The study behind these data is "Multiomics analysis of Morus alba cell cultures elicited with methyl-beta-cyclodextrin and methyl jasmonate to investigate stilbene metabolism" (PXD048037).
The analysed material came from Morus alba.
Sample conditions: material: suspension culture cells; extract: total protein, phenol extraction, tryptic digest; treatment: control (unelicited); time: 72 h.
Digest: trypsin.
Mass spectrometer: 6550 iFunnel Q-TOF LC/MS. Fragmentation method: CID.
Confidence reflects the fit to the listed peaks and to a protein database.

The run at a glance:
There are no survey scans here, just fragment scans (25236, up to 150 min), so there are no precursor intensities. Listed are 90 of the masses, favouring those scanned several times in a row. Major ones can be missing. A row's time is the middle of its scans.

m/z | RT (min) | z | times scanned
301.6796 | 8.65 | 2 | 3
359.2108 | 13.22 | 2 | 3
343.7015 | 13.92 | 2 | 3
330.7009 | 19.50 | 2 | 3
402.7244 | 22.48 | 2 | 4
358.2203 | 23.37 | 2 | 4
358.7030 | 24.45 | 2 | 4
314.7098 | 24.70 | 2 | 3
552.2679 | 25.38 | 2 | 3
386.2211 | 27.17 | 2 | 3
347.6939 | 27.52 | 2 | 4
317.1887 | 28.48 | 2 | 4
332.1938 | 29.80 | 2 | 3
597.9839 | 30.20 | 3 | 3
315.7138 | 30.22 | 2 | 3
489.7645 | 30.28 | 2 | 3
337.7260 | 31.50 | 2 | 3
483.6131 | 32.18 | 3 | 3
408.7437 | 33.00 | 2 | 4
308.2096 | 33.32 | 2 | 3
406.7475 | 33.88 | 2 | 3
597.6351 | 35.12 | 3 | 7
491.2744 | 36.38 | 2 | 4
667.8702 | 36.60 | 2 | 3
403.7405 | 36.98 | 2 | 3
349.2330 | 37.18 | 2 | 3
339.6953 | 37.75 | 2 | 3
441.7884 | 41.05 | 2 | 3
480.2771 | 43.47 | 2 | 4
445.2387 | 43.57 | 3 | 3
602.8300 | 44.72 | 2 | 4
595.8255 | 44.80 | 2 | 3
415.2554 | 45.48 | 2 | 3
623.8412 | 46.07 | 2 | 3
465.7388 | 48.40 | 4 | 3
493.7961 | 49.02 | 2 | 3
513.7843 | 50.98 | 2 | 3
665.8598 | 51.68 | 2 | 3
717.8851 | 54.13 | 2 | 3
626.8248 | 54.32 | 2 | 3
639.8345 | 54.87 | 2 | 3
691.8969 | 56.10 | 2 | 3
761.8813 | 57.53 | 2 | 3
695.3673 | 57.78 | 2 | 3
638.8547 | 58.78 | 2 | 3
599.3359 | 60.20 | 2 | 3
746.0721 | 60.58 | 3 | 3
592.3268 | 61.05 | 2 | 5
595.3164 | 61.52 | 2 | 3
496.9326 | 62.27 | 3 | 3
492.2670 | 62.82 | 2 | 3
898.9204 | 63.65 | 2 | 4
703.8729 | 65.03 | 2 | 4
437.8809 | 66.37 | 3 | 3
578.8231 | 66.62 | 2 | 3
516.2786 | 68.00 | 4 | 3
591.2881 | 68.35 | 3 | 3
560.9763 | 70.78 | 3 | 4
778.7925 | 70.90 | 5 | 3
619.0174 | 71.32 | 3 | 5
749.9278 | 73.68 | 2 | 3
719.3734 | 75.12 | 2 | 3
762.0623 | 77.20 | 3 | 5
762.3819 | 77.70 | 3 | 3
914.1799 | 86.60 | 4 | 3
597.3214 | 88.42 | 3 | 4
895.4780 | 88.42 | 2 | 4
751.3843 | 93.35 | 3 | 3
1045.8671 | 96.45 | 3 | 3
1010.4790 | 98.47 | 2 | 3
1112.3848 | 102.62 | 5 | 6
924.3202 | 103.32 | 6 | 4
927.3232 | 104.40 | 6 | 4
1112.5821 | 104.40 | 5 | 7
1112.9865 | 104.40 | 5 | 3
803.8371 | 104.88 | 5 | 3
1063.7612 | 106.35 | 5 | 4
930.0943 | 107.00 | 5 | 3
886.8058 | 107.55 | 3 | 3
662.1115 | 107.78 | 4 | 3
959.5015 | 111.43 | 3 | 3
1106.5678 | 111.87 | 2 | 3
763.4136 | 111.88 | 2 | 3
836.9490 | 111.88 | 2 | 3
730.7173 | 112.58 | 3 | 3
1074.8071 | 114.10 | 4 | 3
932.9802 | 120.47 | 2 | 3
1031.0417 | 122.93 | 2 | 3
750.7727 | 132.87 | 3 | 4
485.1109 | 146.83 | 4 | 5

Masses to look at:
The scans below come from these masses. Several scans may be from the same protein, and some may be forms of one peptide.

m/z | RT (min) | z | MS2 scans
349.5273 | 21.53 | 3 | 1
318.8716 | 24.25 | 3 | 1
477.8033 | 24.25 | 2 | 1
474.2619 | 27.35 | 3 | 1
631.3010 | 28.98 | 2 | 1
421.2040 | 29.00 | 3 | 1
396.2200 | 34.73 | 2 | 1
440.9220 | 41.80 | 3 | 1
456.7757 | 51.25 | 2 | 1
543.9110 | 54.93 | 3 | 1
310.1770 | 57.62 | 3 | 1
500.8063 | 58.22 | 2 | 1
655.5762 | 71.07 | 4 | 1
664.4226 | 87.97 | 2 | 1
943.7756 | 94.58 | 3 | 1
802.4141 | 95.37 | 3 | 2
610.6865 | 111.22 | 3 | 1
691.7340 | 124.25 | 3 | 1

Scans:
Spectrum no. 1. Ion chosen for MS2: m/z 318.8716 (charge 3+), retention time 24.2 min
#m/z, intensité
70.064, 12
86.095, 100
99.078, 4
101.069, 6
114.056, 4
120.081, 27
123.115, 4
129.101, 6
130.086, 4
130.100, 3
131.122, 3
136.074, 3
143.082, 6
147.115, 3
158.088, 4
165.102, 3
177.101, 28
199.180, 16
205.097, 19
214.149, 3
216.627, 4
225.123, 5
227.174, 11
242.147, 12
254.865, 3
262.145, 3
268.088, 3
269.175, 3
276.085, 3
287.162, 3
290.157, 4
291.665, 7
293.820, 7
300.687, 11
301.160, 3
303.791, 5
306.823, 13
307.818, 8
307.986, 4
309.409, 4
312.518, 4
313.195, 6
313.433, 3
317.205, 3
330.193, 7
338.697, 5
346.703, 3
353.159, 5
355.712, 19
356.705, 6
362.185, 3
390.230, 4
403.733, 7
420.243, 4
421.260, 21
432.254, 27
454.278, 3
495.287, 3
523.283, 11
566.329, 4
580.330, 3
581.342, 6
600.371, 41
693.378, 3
Labelled peaks: 70.06 [P immonium], 86.10 [L/I immonium], 129.10 [y1-H2O], 130.09 [y1-NH3], 147.12 [y1], 199.18 [a2], 227.17 [b2], 242.15 [internal-LQ], 262.15 [y2], 300.69 [y5^2+], 313.20 [prec-NH3^3+], 355.71 [y6-H2O^2+], 390.23 [y3], 421.26 [y7^2+], 600.37 [y5]
Best candidate: LLQPIKDK - high
From: L-ascorbate peroxidase (L484_013363, W9QYX9, Morus notabilis)

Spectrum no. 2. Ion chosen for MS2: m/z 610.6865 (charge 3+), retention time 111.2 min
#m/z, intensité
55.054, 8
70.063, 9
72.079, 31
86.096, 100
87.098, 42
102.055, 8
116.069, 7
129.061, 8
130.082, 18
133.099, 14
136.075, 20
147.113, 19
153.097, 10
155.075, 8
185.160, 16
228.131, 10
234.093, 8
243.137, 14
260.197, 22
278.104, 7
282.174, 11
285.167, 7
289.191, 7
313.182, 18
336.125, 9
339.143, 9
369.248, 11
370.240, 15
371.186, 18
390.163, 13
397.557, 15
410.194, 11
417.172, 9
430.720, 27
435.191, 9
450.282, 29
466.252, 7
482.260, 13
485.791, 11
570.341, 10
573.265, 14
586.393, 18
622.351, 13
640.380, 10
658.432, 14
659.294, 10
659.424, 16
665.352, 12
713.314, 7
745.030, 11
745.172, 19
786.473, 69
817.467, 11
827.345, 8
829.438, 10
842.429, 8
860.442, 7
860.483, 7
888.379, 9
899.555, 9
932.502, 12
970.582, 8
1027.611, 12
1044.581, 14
Labelled peaks: 72.08 [V immonium], 86.10 [L/I immonium], 102.06 [E immonium], 136.08 [Y immonium], 147.11 [y1], 260.20 [y2], 336.13 [b3], 369.25 [internal-VGVL], 417.17 [b4-H2O], 435.19 [b4], 450.28 [y8^2+], 485.79 [y9^2+], 573.27 [b6-H2O], 586.39 [y5], 640.38 [y13-NH3^2+], 786.47 [y7], 842.43 [b9-H2O], 860.44 [b9], 899.56 [y8], 970.58 [y9], 1027.61 [y10], 1044.58 [b11]
Best candidate: YDGVVGVLGAIEAINVLK - high
From: Ureidoglycolate hydrolase (L484_016363, W9QEA9, Morus notabilis)

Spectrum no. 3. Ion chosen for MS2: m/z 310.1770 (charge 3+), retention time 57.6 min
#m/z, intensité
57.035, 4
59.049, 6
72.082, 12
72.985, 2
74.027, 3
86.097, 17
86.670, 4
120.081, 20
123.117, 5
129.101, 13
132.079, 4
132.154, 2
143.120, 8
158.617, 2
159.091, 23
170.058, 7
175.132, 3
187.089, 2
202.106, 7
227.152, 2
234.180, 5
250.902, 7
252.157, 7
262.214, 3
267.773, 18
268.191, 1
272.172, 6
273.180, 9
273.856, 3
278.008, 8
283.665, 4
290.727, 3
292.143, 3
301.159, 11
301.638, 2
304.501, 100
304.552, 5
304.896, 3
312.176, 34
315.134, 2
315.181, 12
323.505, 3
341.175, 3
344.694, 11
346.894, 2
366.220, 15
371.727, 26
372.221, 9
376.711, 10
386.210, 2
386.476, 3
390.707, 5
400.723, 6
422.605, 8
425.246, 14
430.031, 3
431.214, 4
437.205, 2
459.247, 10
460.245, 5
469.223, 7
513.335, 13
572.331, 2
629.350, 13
Labelled peaks: 86.10 [L/I immonium], 120.08 [F immonium], 159.09 [W immonium], 272.17 [a2], 304.50 [prec-NH3^3+], 312.18 [y2], 315.18 [y5^2+], 371.73 [y6^2+], 459.25 [y3], 572.33 [y4], 629.35 [y5]
Best candidate: WLGLFHR - high
From: Ferredoxin--nitrite reductase, chloroplastic (S5FS06, Morus alba)

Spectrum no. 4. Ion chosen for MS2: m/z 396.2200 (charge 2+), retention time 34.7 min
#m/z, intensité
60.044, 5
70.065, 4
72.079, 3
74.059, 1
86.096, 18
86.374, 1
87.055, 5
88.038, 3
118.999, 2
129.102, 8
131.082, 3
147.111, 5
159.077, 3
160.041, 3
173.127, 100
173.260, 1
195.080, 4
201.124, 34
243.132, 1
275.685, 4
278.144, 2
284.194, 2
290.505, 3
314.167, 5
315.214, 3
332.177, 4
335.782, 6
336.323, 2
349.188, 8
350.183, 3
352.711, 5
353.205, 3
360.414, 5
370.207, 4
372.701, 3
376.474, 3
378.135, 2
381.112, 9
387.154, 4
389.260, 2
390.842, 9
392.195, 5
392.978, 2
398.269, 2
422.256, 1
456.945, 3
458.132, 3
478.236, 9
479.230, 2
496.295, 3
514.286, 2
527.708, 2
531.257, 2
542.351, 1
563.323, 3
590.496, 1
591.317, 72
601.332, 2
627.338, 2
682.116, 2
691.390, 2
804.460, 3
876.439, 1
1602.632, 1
Labelled peaks: 60.04 [a1], 86.10 [L/I immonium], 129.10 [y1-H2O], 147.11 [y1], 173.13 [a2], 201.12 [b2], 243.13 [internal-IE], 349.19 [y3], 478.24 [y4], 514.29 [b5], 591.32 [y5]
Best candidate: SIIEAMK - fairly high
From: Ureidoglycolate hydrolase (L484_016363, W9QEA9, Morus notabilis)

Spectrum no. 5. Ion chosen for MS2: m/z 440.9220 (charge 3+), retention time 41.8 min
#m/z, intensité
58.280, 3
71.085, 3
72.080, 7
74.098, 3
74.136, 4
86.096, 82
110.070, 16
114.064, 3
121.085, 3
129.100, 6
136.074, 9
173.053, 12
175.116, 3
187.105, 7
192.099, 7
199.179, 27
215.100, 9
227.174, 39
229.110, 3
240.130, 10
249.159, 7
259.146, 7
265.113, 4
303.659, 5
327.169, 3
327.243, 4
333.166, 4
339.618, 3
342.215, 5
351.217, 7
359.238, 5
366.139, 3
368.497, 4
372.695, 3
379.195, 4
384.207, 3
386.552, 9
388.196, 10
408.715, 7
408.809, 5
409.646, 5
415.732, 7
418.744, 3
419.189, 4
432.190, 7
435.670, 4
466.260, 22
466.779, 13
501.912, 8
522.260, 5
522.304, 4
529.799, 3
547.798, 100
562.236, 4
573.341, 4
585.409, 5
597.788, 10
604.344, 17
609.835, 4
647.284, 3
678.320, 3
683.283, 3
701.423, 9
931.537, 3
Labelled peaks: 72.08 [V immonium], 86.10 [L/I immonium], 136.07 [Y immonium], 175.12 [y1], 187.11 [internal-DV-CO], 199.18 [a2], 215.10 [internal-DV], 227.17 [b2], 342.22 [y3-NH3], 351.22 [y6^2+], 359.24 [y3], 415.73 [y7^2+], 466.26 [y8^2+], 529.80 [b9-NH3^2+], 547.80 [y9^2+], 573.34 [y5], 604.34 [y10^2+], 701.42 [y6], 931.54 [y8]
Best candidate: ILYTEKDVLAR - high
From: Ureidoglycolate hydrolase (L484_016363, W9QEA9, Morus notabilis)

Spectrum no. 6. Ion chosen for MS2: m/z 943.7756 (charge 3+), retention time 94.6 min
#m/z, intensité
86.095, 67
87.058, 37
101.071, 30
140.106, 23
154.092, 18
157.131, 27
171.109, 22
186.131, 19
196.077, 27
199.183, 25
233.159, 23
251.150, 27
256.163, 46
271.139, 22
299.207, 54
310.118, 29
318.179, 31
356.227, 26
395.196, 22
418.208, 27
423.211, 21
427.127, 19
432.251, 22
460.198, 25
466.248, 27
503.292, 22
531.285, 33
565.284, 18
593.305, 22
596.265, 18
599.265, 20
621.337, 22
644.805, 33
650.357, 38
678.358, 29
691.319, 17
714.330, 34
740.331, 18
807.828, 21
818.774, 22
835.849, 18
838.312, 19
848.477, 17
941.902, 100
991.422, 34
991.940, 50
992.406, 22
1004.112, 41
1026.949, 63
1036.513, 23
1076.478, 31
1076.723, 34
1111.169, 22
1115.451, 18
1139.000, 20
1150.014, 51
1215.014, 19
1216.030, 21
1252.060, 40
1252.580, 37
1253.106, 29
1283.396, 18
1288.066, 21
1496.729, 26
Labelled peaks: 86.10 [L/I immonium], 157.13 [a2], 256.16 [b3], 271.14 [internal-AAAG], 318.18 [internal-FVA], 503.29 [a6], 531.29 [b6], 678.36 [b7], 740.33 [y6], 835.85 [y14^2+], 838.31 [y7-NH3], 848.48 [b9], 941.90 [y16^2+], 991.42 [y17^2+], 1026.95 [y18^2+], 1036.51 [b20-H2O^2+], 1076.48 [y19^2+], 1115.45 [y9], 1150.01 [y20^2+], 1252.06 [y22^2+]
Best candidate: IAAAGFFVAVPDFVHGDPYDSEDFSR - fairly high
From: Dienelactone hydrolase domain-containing protein (L484_010042, W9RWJ6, Morus notabilis)

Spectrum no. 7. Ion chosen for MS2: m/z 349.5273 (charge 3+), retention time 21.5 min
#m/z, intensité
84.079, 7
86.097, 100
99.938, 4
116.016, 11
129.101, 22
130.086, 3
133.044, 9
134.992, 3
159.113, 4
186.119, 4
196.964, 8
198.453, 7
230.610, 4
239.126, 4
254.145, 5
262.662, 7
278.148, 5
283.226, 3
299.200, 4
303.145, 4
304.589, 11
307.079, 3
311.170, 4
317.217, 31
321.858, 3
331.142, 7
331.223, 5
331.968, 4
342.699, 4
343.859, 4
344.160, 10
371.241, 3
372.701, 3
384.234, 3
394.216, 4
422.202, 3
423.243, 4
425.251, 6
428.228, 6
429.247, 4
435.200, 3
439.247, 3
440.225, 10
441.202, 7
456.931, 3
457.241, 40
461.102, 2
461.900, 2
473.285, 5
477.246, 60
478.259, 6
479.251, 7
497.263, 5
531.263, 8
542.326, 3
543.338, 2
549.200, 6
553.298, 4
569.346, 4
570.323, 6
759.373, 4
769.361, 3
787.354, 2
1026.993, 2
Labelled peaks: 84.08 [K-NH3 immonium], 86.10 [L/I immonium], 129.10 [y1-H2O], 130.09 [y1-NH3], 133.04 [C(cam) immonium], 159.11 [y3^2+], 230.61 [y4-NH3^2+], 239.13 [y4^2+], 317.22 [y3], 331.14 [internal-LC[Carbamidomethyl]G], 429.25 [a4], 457.24 [b4], 477.25 [y4], 542.33 [a5], 553.30 [b5-NH3], 570.32 [b5], 769.36 [b7-H2O]
Best candidate: KVNDLC[Carbamidomethyl]GIK - medium
From: 26S protease regulatory subunit 7 (L484_017980, W9R261, Morus notabilis), if the peptide is right

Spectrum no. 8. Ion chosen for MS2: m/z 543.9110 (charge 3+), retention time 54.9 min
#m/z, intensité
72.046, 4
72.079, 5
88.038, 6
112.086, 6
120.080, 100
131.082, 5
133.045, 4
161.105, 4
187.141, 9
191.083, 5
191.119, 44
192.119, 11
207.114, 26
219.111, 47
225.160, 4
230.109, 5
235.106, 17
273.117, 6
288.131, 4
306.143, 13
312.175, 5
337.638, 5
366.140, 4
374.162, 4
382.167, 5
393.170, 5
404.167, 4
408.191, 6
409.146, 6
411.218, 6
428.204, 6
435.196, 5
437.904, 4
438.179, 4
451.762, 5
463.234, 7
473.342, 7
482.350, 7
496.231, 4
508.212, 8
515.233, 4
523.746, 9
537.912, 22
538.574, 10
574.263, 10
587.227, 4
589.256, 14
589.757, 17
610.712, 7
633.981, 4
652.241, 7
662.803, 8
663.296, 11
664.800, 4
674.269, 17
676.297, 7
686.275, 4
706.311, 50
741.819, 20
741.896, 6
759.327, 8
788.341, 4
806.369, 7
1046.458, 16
Labelled peaks: 88.04 [D immonium], 112.09 [R-NH3 immonium], 120.08 [F immonium], 191.12 [a2], 207.11 [internal-SF-CO], 219.11 [b2], 235.11 [internal-SF], 288.13 [b3-H2O], 306.14 [b3], 312.18 [y2], 337.64 [y5^2+], 435.20 [b4-H2O], 515.23 [y9-NH3^2+], 523.75 [y9^2+], 537.91 [prec-H2O^3+], 587.23 [y4], 589.26 [y10^2+], 589.76 [y10^2+ M+1], 662.80 [y11^2+], 674.27 [y5], 706.31 [y12^2+], 741.82 [y13^2+], 1046.46 [y9]
Best candidate: FASFMSATLSC[Carbamidomethyl]DHR - high
From: Acetyltransferase component of pyruvate dehydrogenase complex (L484_003223, W9QG40, Morus notabilis)

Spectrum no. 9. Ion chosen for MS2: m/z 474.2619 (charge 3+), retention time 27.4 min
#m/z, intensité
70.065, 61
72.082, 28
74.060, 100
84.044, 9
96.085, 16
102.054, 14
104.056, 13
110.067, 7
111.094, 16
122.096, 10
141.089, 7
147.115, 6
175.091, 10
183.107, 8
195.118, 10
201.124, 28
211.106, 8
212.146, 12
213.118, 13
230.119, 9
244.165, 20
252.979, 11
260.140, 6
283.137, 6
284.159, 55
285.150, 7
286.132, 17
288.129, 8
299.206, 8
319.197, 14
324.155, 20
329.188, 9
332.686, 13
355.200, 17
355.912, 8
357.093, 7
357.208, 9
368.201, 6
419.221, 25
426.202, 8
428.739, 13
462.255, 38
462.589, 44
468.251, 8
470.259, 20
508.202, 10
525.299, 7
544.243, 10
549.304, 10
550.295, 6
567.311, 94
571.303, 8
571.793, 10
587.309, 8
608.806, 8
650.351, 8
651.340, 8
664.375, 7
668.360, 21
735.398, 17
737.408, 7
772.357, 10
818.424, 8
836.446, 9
Labelled peaks: 70.07 [P immonium], 72.08 [V immonium], 74.06 [y1^2+], 84.04 [E-H2O immonium], 102.05 [a1], 147.12 [y1], 201.12 [a2], 211.11 [b2-H2O], 244.17 [y2], 284.16 [y5^2+], 324.16 [internal-PPE], 332.69 [b6-H2O^2+], 355.20 [y3-H2O], 368.20 [b7-H2O^2+], 419.22 [b8-NH3^2+], 468.25 [prec-H2O^3+], 470.26 [y4], 549.30 [y5-H2O], 550.30 [y5-NH3], 567.31 [y5], 650.35 [y6-H2O], 651.34 [y6-NH3], 664.38 [b6-H2O], 668.36 [y6], 735.40 [b7-H2O], 818.42 [y8-H2O], 836.45 [y8]
Best candidate: EVVKEPATPPEPK - high
From: Acetyltransferase component of pyruvate dehydrogenase complex (L484_003223, W9QG40, Morus notabilis)

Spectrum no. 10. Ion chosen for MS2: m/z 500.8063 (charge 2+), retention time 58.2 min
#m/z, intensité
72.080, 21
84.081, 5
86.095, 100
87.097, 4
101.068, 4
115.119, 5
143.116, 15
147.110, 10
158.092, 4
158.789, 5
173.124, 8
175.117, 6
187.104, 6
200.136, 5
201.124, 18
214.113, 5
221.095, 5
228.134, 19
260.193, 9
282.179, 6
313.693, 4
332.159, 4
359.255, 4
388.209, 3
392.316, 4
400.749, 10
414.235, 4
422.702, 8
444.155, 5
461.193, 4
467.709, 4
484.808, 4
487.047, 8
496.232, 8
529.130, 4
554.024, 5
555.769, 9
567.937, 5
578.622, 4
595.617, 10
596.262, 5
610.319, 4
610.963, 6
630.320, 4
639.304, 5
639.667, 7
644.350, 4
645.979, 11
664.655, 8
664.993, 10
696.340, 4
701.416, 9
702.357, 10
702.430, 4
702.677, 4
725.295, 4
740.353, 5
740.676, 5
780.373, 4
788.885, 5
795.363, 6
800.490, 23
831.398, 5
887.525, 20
Labelled peaks: 72.08 [V immonium], 84.08 [K-NH3 immonium], 86.10 [L/I immonium], 87.10 [L/I immonium M+1], 147.11 [y1], 201.12 [b2], 260.19 [y2], 282.18 [b3-H2O], 400.75 [y7^2+], 414.24 [b4], 701.42 [y6], 800.49 [y7], 887.53 [y8]
Best candidate: ISVNDLVIK - high
From: Acetyltransferase component of pyruvate dehydrogenase complex (L484_003223, W9QG40, Morus notabilis)

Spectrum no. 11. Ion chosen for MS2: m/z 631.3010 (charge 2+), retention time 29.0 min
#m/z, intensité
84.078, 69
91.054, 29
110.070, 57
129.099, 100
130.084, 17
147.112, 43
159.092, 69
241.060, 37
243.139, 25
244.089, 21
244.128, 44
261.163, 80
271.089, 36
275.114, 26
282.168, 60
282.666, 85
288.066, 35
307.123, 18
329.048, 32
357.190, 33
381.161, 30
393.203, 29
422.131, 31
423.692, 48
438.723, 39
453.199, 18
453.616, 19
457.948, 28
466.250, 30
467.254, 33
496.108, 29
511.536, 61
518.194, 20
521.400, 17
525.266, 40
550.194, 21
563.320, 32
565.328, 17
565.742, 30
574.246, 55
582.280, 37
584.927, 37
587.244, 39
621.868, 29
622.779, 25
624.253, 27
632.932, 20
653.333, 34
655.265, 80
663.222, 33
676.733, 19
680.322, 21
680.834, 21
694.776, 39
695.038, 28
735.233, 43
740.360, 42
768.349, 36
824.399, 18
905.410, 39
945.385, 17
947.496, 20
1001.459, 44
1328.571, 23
Labelled peaks: 110.07 [H immonium], 130.08 [y1-NH3], 147.11 [y1], 159.09 [W immonium], 244.13 [y2-NH3], 357.19 [b3], 525.27 [y4], 582.28 [y5], 622.78 [prec-NH3^2+], 653.33 [y6], 680.32 [b6], 768.35 [y7], 905.41 [y8], 1001.46 [b9]
Best candidate: LGWHDAGTYNK - high
From: L-ascorbate peroxidase (L484_013363, W9QYX9, Morus notabilis)

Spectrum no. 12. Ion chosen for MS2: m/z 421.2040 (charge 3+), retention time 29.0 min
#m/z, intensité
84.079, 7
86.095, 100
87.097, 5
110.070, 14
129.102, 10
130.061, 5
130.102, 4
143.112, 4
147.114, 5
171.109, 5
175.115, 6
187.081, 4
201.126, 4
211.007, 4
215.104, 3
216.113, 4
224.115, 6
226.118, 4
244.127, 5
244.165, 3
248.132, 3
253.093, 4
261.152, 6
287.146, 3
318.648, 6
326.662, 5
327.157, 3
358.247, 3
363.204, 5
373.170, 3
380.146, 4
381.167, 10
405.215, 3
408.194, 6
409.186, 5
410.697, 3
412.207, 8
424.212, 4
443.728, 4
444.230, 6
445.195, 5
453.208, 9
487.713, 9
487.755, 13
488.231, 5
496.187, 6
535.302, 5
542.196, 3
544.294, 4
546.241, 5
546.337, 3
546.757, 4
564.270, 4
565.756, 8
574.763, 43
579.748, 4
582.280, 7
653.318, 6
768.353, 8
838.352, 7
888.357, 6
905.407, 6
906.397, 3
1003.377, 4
The same neutral mass as scan 11, at another charge and at about the same time. Recurring here: scan 11's y1, y5, y6, y7 and y8.
Labelled peaks: 84.08 [K-NH3 immonium], 86.10 [L/I immonium], 87.10 [L/I immonium M+1], 110.07 [H immonium], 129.10 [y1-H2O], 147.11 [y1], 171.11 [b2], 244.13 [y2-NH3], 253.09 [internal-HD], 261.15 [y2], 318.65 [y6-NH3^2+], 381.17 [internal-GWH], 410.70 [b8-H2O^2+], 424.21 [y3], 453.21 [y8^2+], 496.19 [internal-GWHD], 546.24 [y9^2+], 564.27 [y5-H2O], 565.76 [y10-H2O^2+], 574.76 [y10^2+], 582.28 [y5], 653.32 [y6], 768.35 [y7], 905.41 [y8]
Best candidate: LGWHDAGTYNK - high
From: L-ascorbate peroxidase (L484_013363, W9QYX9, Morus notabilis)

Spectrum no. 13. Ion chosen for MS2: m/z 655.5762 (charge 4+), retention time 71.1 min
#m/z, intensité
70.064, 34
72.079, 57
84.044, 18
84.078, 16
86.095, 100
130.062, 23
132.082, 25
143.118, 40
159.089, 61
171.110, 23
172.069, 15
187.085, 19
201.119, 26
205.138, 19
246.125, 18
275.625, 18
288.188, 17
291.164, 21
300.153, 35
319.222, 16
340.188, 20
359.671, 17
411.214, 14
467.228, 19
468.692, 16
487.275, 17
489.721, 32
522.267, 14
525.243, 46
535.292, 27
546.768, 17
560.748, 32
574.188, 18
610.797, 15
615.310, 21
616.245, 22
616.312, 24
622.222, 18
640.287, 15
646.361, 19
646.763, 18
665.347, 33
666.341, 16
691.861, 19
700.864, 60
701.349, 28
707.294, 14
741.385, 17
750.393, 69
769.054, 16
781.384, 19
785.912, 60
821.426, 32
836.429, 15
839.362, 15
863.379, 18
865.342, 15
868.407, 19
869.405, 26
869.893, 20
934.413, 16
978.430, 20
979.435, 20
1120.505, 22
Labelled peaks: 70.06 [P immonium], 72.08 [V immonium], 84.04 [E-H2O immonium], 86.10 [L/I immonium], 159.09 [W immonium], 291.16 [y3], 300.15 [internal-IDA], 340.19 [internal-PEL], 489.72 [b8^2+], 525.24 [b9^2+], 535.29 [y5], 560.75 [b10^2+], 665.35 [y13^2+], 691.86 [y14-H2O^2+], 700.86 [y14^2+], 741.39 [y15-H2O^2+], 750.39 [y15^2+], 785.91 [y16^2+], 821.43 [y17^2+], 865.34 [b7], 978.43 [b8], 979.44 [b8 M+1], 1120.51 [b10]
Best candidate: WEGHEPELAAVATGSHIDAIPFSGK - fairly high
From: Ureidoglycolate hydrolase (L484_016363, W9QEA9, Morus notabilis)

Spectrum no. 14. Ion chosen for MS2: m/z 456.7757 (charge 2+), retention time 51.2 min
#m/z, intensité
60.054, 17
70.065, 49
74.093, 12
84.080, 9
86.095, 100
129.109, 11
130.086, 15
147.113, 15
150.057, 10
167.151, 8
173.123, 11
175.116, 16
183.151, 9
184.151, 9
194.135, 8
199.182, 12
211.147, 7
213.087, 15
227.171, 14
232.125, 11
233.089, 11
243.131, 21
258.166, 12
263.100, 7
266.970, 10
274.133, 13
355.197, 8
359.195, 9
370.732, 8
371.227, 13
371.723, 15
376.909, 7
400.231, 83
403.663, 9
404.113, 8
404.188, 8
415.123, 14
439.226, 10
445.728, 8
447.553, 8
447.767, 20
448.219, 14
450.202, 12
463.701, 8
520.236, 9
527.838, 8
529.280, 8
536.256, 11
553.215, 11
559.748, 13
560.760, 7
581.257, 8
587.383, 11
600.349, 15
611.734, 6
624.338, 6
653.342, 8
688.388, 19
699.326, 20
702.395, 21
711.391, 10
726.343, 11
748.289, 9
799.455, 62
Labelled peaks: 70.07 [P immonium], 84.08 [K-NH3 immonium], 86.10 [L/I immonium], 130.09 [y1-NH3], 147.11 [y1], 183.15 [a2], 211.15 [b2], 213.09 [internal-PD], 400.23 [y7^2+], 447.77 [prec-H2O^2+], 587.38 [y5], 702.40 [y6], 799.46 [y7]
Best candidate: LPDIEVVK - fairly high
From: Basic leucine zipper and W2 domain-containing protein 2 (L484_015141, W9S725, Morus notabilis)

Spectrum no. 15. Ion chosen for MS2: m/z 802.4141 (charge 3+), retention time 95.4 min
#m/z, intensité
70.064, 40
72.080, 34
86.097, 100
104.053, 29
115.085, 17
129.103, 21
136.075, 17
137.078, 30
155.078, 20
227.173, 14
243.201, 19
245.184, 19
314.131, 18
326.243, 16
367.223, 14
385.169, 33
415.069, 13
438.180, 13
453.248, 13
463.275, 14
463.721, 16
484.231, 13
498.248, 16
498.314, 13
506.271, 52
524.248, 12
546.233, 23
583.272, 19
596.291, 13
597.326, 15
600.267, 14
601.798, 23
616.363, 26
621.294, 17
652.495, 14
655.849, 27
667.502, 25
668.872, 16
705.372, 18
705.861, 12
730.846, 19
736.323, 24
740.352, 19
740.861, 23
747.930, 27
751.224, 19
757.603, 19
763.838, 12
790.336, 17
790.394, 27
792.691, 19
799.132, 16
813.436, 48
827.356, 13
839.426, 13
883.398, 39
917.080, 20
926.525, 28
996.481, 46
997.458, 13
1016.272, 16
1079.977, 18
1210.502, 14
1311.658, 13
Labelled peaks: 70.06 [P immonium], 72.08 [V immonium], 86.10 [L/I immonium], 326.24 [internal-LLV], 385.17 [internal-PTDA], 506.27 [y4], 583.27 [b5-H2O], 597.33 [internal-PTDAVL], 621.29 [y5], 655.85 [b12^2+], 705.37 [b13^2+], 736.32 [y6], 740.35 [y13^2+], 740.86 [y13^2+ M+1], 813.44 [b7], 883.40 [y7], 926.53 [b8], 996.48 [y8]
Best candidate: KDEDLLVLPTDAVLFDDPSFR - fairly high
From: L-ascorbate peroxidase (L484_013363, W9QYX9, Morus notabilis)

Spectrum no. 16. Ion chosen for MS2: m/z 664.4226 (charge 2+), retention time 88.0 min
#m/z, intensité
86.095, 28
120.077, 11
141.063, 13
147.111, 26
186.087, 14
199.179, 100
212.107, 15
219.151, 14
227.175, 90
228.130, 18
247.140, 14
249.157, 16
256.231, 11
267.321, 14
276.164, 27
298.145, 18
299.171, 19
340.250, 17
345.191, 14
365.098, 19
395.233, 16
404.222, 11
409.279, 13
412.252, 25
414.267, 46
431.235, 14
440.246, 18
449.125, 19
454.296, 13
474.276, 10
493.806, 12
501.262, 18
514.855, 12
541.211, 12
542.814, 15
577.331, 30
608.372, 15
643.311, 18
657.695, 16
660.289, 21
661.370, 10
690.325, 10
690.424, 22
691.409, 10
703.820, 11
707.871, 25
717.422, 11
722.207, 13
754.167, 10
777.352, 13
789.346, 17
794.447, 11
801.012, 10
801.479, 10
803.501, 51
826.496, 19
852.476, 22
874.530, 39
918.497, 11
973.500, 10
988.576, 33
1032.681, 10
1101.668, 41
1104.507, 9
Labelled peaks: 86.10 [L/I immonium], 147.11 [y1], 186.09 [internal-NA], 199.18 [a2], 227.18 [b2], 299.17 [internal-LNA], 412.25 [internal-LLNA], 414.27 [y4], 454.30 [b4], 542.81 [y10-NH3^2+], 577.33 [y5], 690.42 [y6], 803.50 [y7], 874.53 [y8], 988.58 [y9], 1101.67 [y10]
Best candidate: LLLNALIYPGIK - high
From: Nuclear pore complex protein (L484_023128, W9RYG0, Morus notabilis)

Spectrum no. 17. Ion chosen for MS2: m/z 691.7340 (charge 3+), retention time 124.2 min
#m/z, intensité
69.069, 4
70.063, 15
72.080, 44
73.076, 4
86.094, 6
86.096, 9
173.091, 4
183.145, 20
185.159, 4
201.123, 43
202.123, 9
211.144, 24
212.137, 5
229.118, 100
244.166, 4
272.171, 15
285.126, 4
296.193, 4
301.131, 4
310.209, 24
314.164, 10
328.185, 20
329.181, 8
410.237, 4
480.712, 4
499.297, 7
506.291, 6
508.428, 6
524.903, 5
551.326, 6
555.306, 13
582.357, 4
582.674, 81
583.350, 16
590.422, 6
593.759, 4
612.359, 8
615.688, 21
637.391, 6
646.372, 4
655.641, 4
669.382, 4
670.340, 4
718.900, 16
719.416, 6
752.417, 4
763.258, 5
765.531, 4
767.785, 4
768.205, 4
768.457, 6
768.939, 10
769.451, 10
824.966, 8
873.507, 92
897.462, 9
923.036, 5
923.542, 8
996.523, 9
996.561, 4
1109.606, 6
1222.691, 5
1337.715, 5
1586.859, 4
Labelled peaks: 70.06 [P immonium], 72.08 [V immonium], 86.10 [L/I immonium], 201.12 [a2], 211.14 [internal-PL], 229.12 [b2], 272.17 [y2], 310.21 [internal-LVP], 328.19 [b3], 499.30 [y5], 555.31 [y10^2+], 582.67 [y16^3+], 637.39 [b6], 646.37 [y6], 669.38 [y12^2+], 718.90 [y13^2+], 824.97 [y15^2+], 873.51 [y16^2+], 897.46 [y8], 923.04 [y17^2+], 923.54 [y17^2+ M+1], 996.52 [y9], 1109.61 [y10], 1222.69 [y11], 1337.72 [y12]
Best candidate: DLVPLVVDILVNHFGAVPR - high
From: Ferredoxin--nitrite reductase, chloroplastic (S5FS06, Morus alba)

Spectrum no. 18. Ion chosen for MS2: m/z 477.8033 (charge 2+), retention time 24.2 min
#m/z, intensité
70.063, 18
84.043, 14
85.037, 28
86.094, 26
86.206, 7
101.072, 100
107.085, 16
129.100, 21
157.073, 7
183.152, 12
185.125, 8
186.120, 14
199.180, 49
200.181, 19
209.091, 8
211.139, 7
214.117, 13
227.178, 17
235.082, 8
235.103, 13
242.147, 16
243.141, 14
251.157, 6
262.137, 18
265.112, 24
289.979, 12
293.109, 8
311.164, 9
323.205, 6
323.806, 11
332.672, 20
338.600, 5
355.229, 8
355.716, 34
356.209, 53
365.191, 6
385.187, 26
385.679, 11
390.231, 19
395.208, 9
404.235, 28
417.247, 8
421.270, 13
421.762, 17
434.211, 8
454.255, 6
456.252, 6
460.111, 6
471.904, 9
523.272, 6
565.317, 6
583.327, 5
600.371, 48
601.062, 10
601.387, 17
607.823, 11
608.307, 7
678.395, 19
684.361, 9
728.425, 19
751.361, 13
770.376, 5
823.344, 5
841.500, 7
Same neutral mass as scan 1, at another charge and at about the same time. The peaks in common include scan 1's b2, y2, y3 and y5.
Labelled peaks: 70.06 [P immonium], 84.04 [Q-NH3 immonium], 86.09 [L/I immonium], 129.10 [y1-H2O], 199.18 [a2], 227.18 [b2], 262.14 [y2], 355.23 [b3], 355.72 [y6-H2O^2+], 356.21 [y6-NH3^2+], 390.23 [y3], 600.37 [y5], 728.43 [y6], 841.50 [y7]
Best candidate: LLQPIKDK - fairly high
From: L-ascorbate peroxidase (L484_013363, W9QYX9, Morus notabilis)

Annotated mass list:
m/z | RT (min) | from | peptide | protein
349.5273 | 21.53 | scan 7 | KVNDLC[Carbamidomethyl]GIK (uncertain) | 26S protease regulatory subunit 7 (W9R261), if the peptide is right
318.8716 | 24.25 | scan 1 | LLQPIKDK | L-ascorbate peroxidase (W9QYX9)
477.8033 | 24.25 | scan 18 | LLQPIKDK | L-ascorbate peroxidase (W9QYX9)
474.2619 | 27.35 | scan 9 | EVVKEPATPPEPK | Acetyltransferase component of pyruvate dehydrogenase complex (W9QG40)
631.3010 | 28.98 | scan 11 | LGWHDAGTYNK | L-ascorbate peroxidase (W9QYX9)
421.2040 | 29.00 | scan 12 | LGWHDAGTYNK | L-ascorbate peroxidase (W9QYX9)
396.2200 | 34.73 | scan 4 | SIIEAMK | Ureidoglycolate hydrolase (W9QEA9)
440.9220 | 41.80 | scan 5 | ILYTEKDVLAR | Ureidoglycolate hydrolase (W9QEA9)
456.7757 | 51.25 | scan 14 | LPDIEVVK | Basic leucine zipper and W2 domain-containing protein 2 (W9S725)
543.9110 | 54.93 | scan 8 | FASFMSATLSC[Carbamidomethyl]DHR | Acetyltransferase component of pyruvate dehydrogenase complex (W9QG40)
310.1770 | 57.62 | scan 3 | WLGLFHR | Ferredoxin--nitrite reductase, chloroplastic (S5FS06)
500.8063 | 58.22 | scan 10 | ISVNDLVIK | Acetyltransferase component of pyruvate dehydrogenase complex (W9QG40)
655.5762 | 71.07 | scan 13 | WEGHEPELAAVATGSHIDAIPFSGK | Ureidoglycolate hydrolase (W9QEA9)
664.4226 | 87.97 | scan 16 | LLLNALIYPGIK | Nuclear pore complex protein (W9RYG0)
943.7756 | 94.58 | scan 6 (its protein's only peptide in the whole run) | IAAAGFFVAVPDFVHGDPYDSEDFSR | Dienelactone hydrolase domain-containing protein (W9RWJ6) (rests on one peptide)
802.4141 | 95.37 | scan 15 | KDEDLLVLPTDAVLFDDPSFR | L-ascorbate peroxidase (W9QYX9)
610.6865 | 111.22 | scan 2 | YDGVVGVLGAIEAINVLK | Ureidoglycolate hydrolase (W9QEA9)
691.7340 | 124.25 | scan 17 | DLVPLVVDILVNHFGAVPR | Ferredoxin--nitrite reductase, chloroplastic (S5FS06)

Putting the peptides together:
- Scans 1, 11, 12, 15 and 18: 3 peptides of L-ascorbate peroxidase (L484_013363, W9QYX9, Morus notabilis). These scans cover residues 107-117, 152-159 and 290-310 of its 420 residues.
- Scans 2, 4, 5 and 13: 4 peptides of Ureidoglycolate hydrolase (L484_016363, W9QEA9, Morus notabilis). These scans cover residues 84-94, 120-162 and 394-400 of its 471 residues.
- Scans 3 and 17: 2 peptides of Ferredoxin--nitrite reductase, chloroplastic (S5FS06, Morus alba). These scans cover residues 116-122 and 562-580 of its 587 residues.
- Scans 8, 9 and 10: 3 peptides of Acetyltransferase component of pyruvate dehydrogenase complex (L484_003223, W9QG40, Morus notabilis). These scans cover residues 198-210, 342-350 and 477-490 of its 516 residues.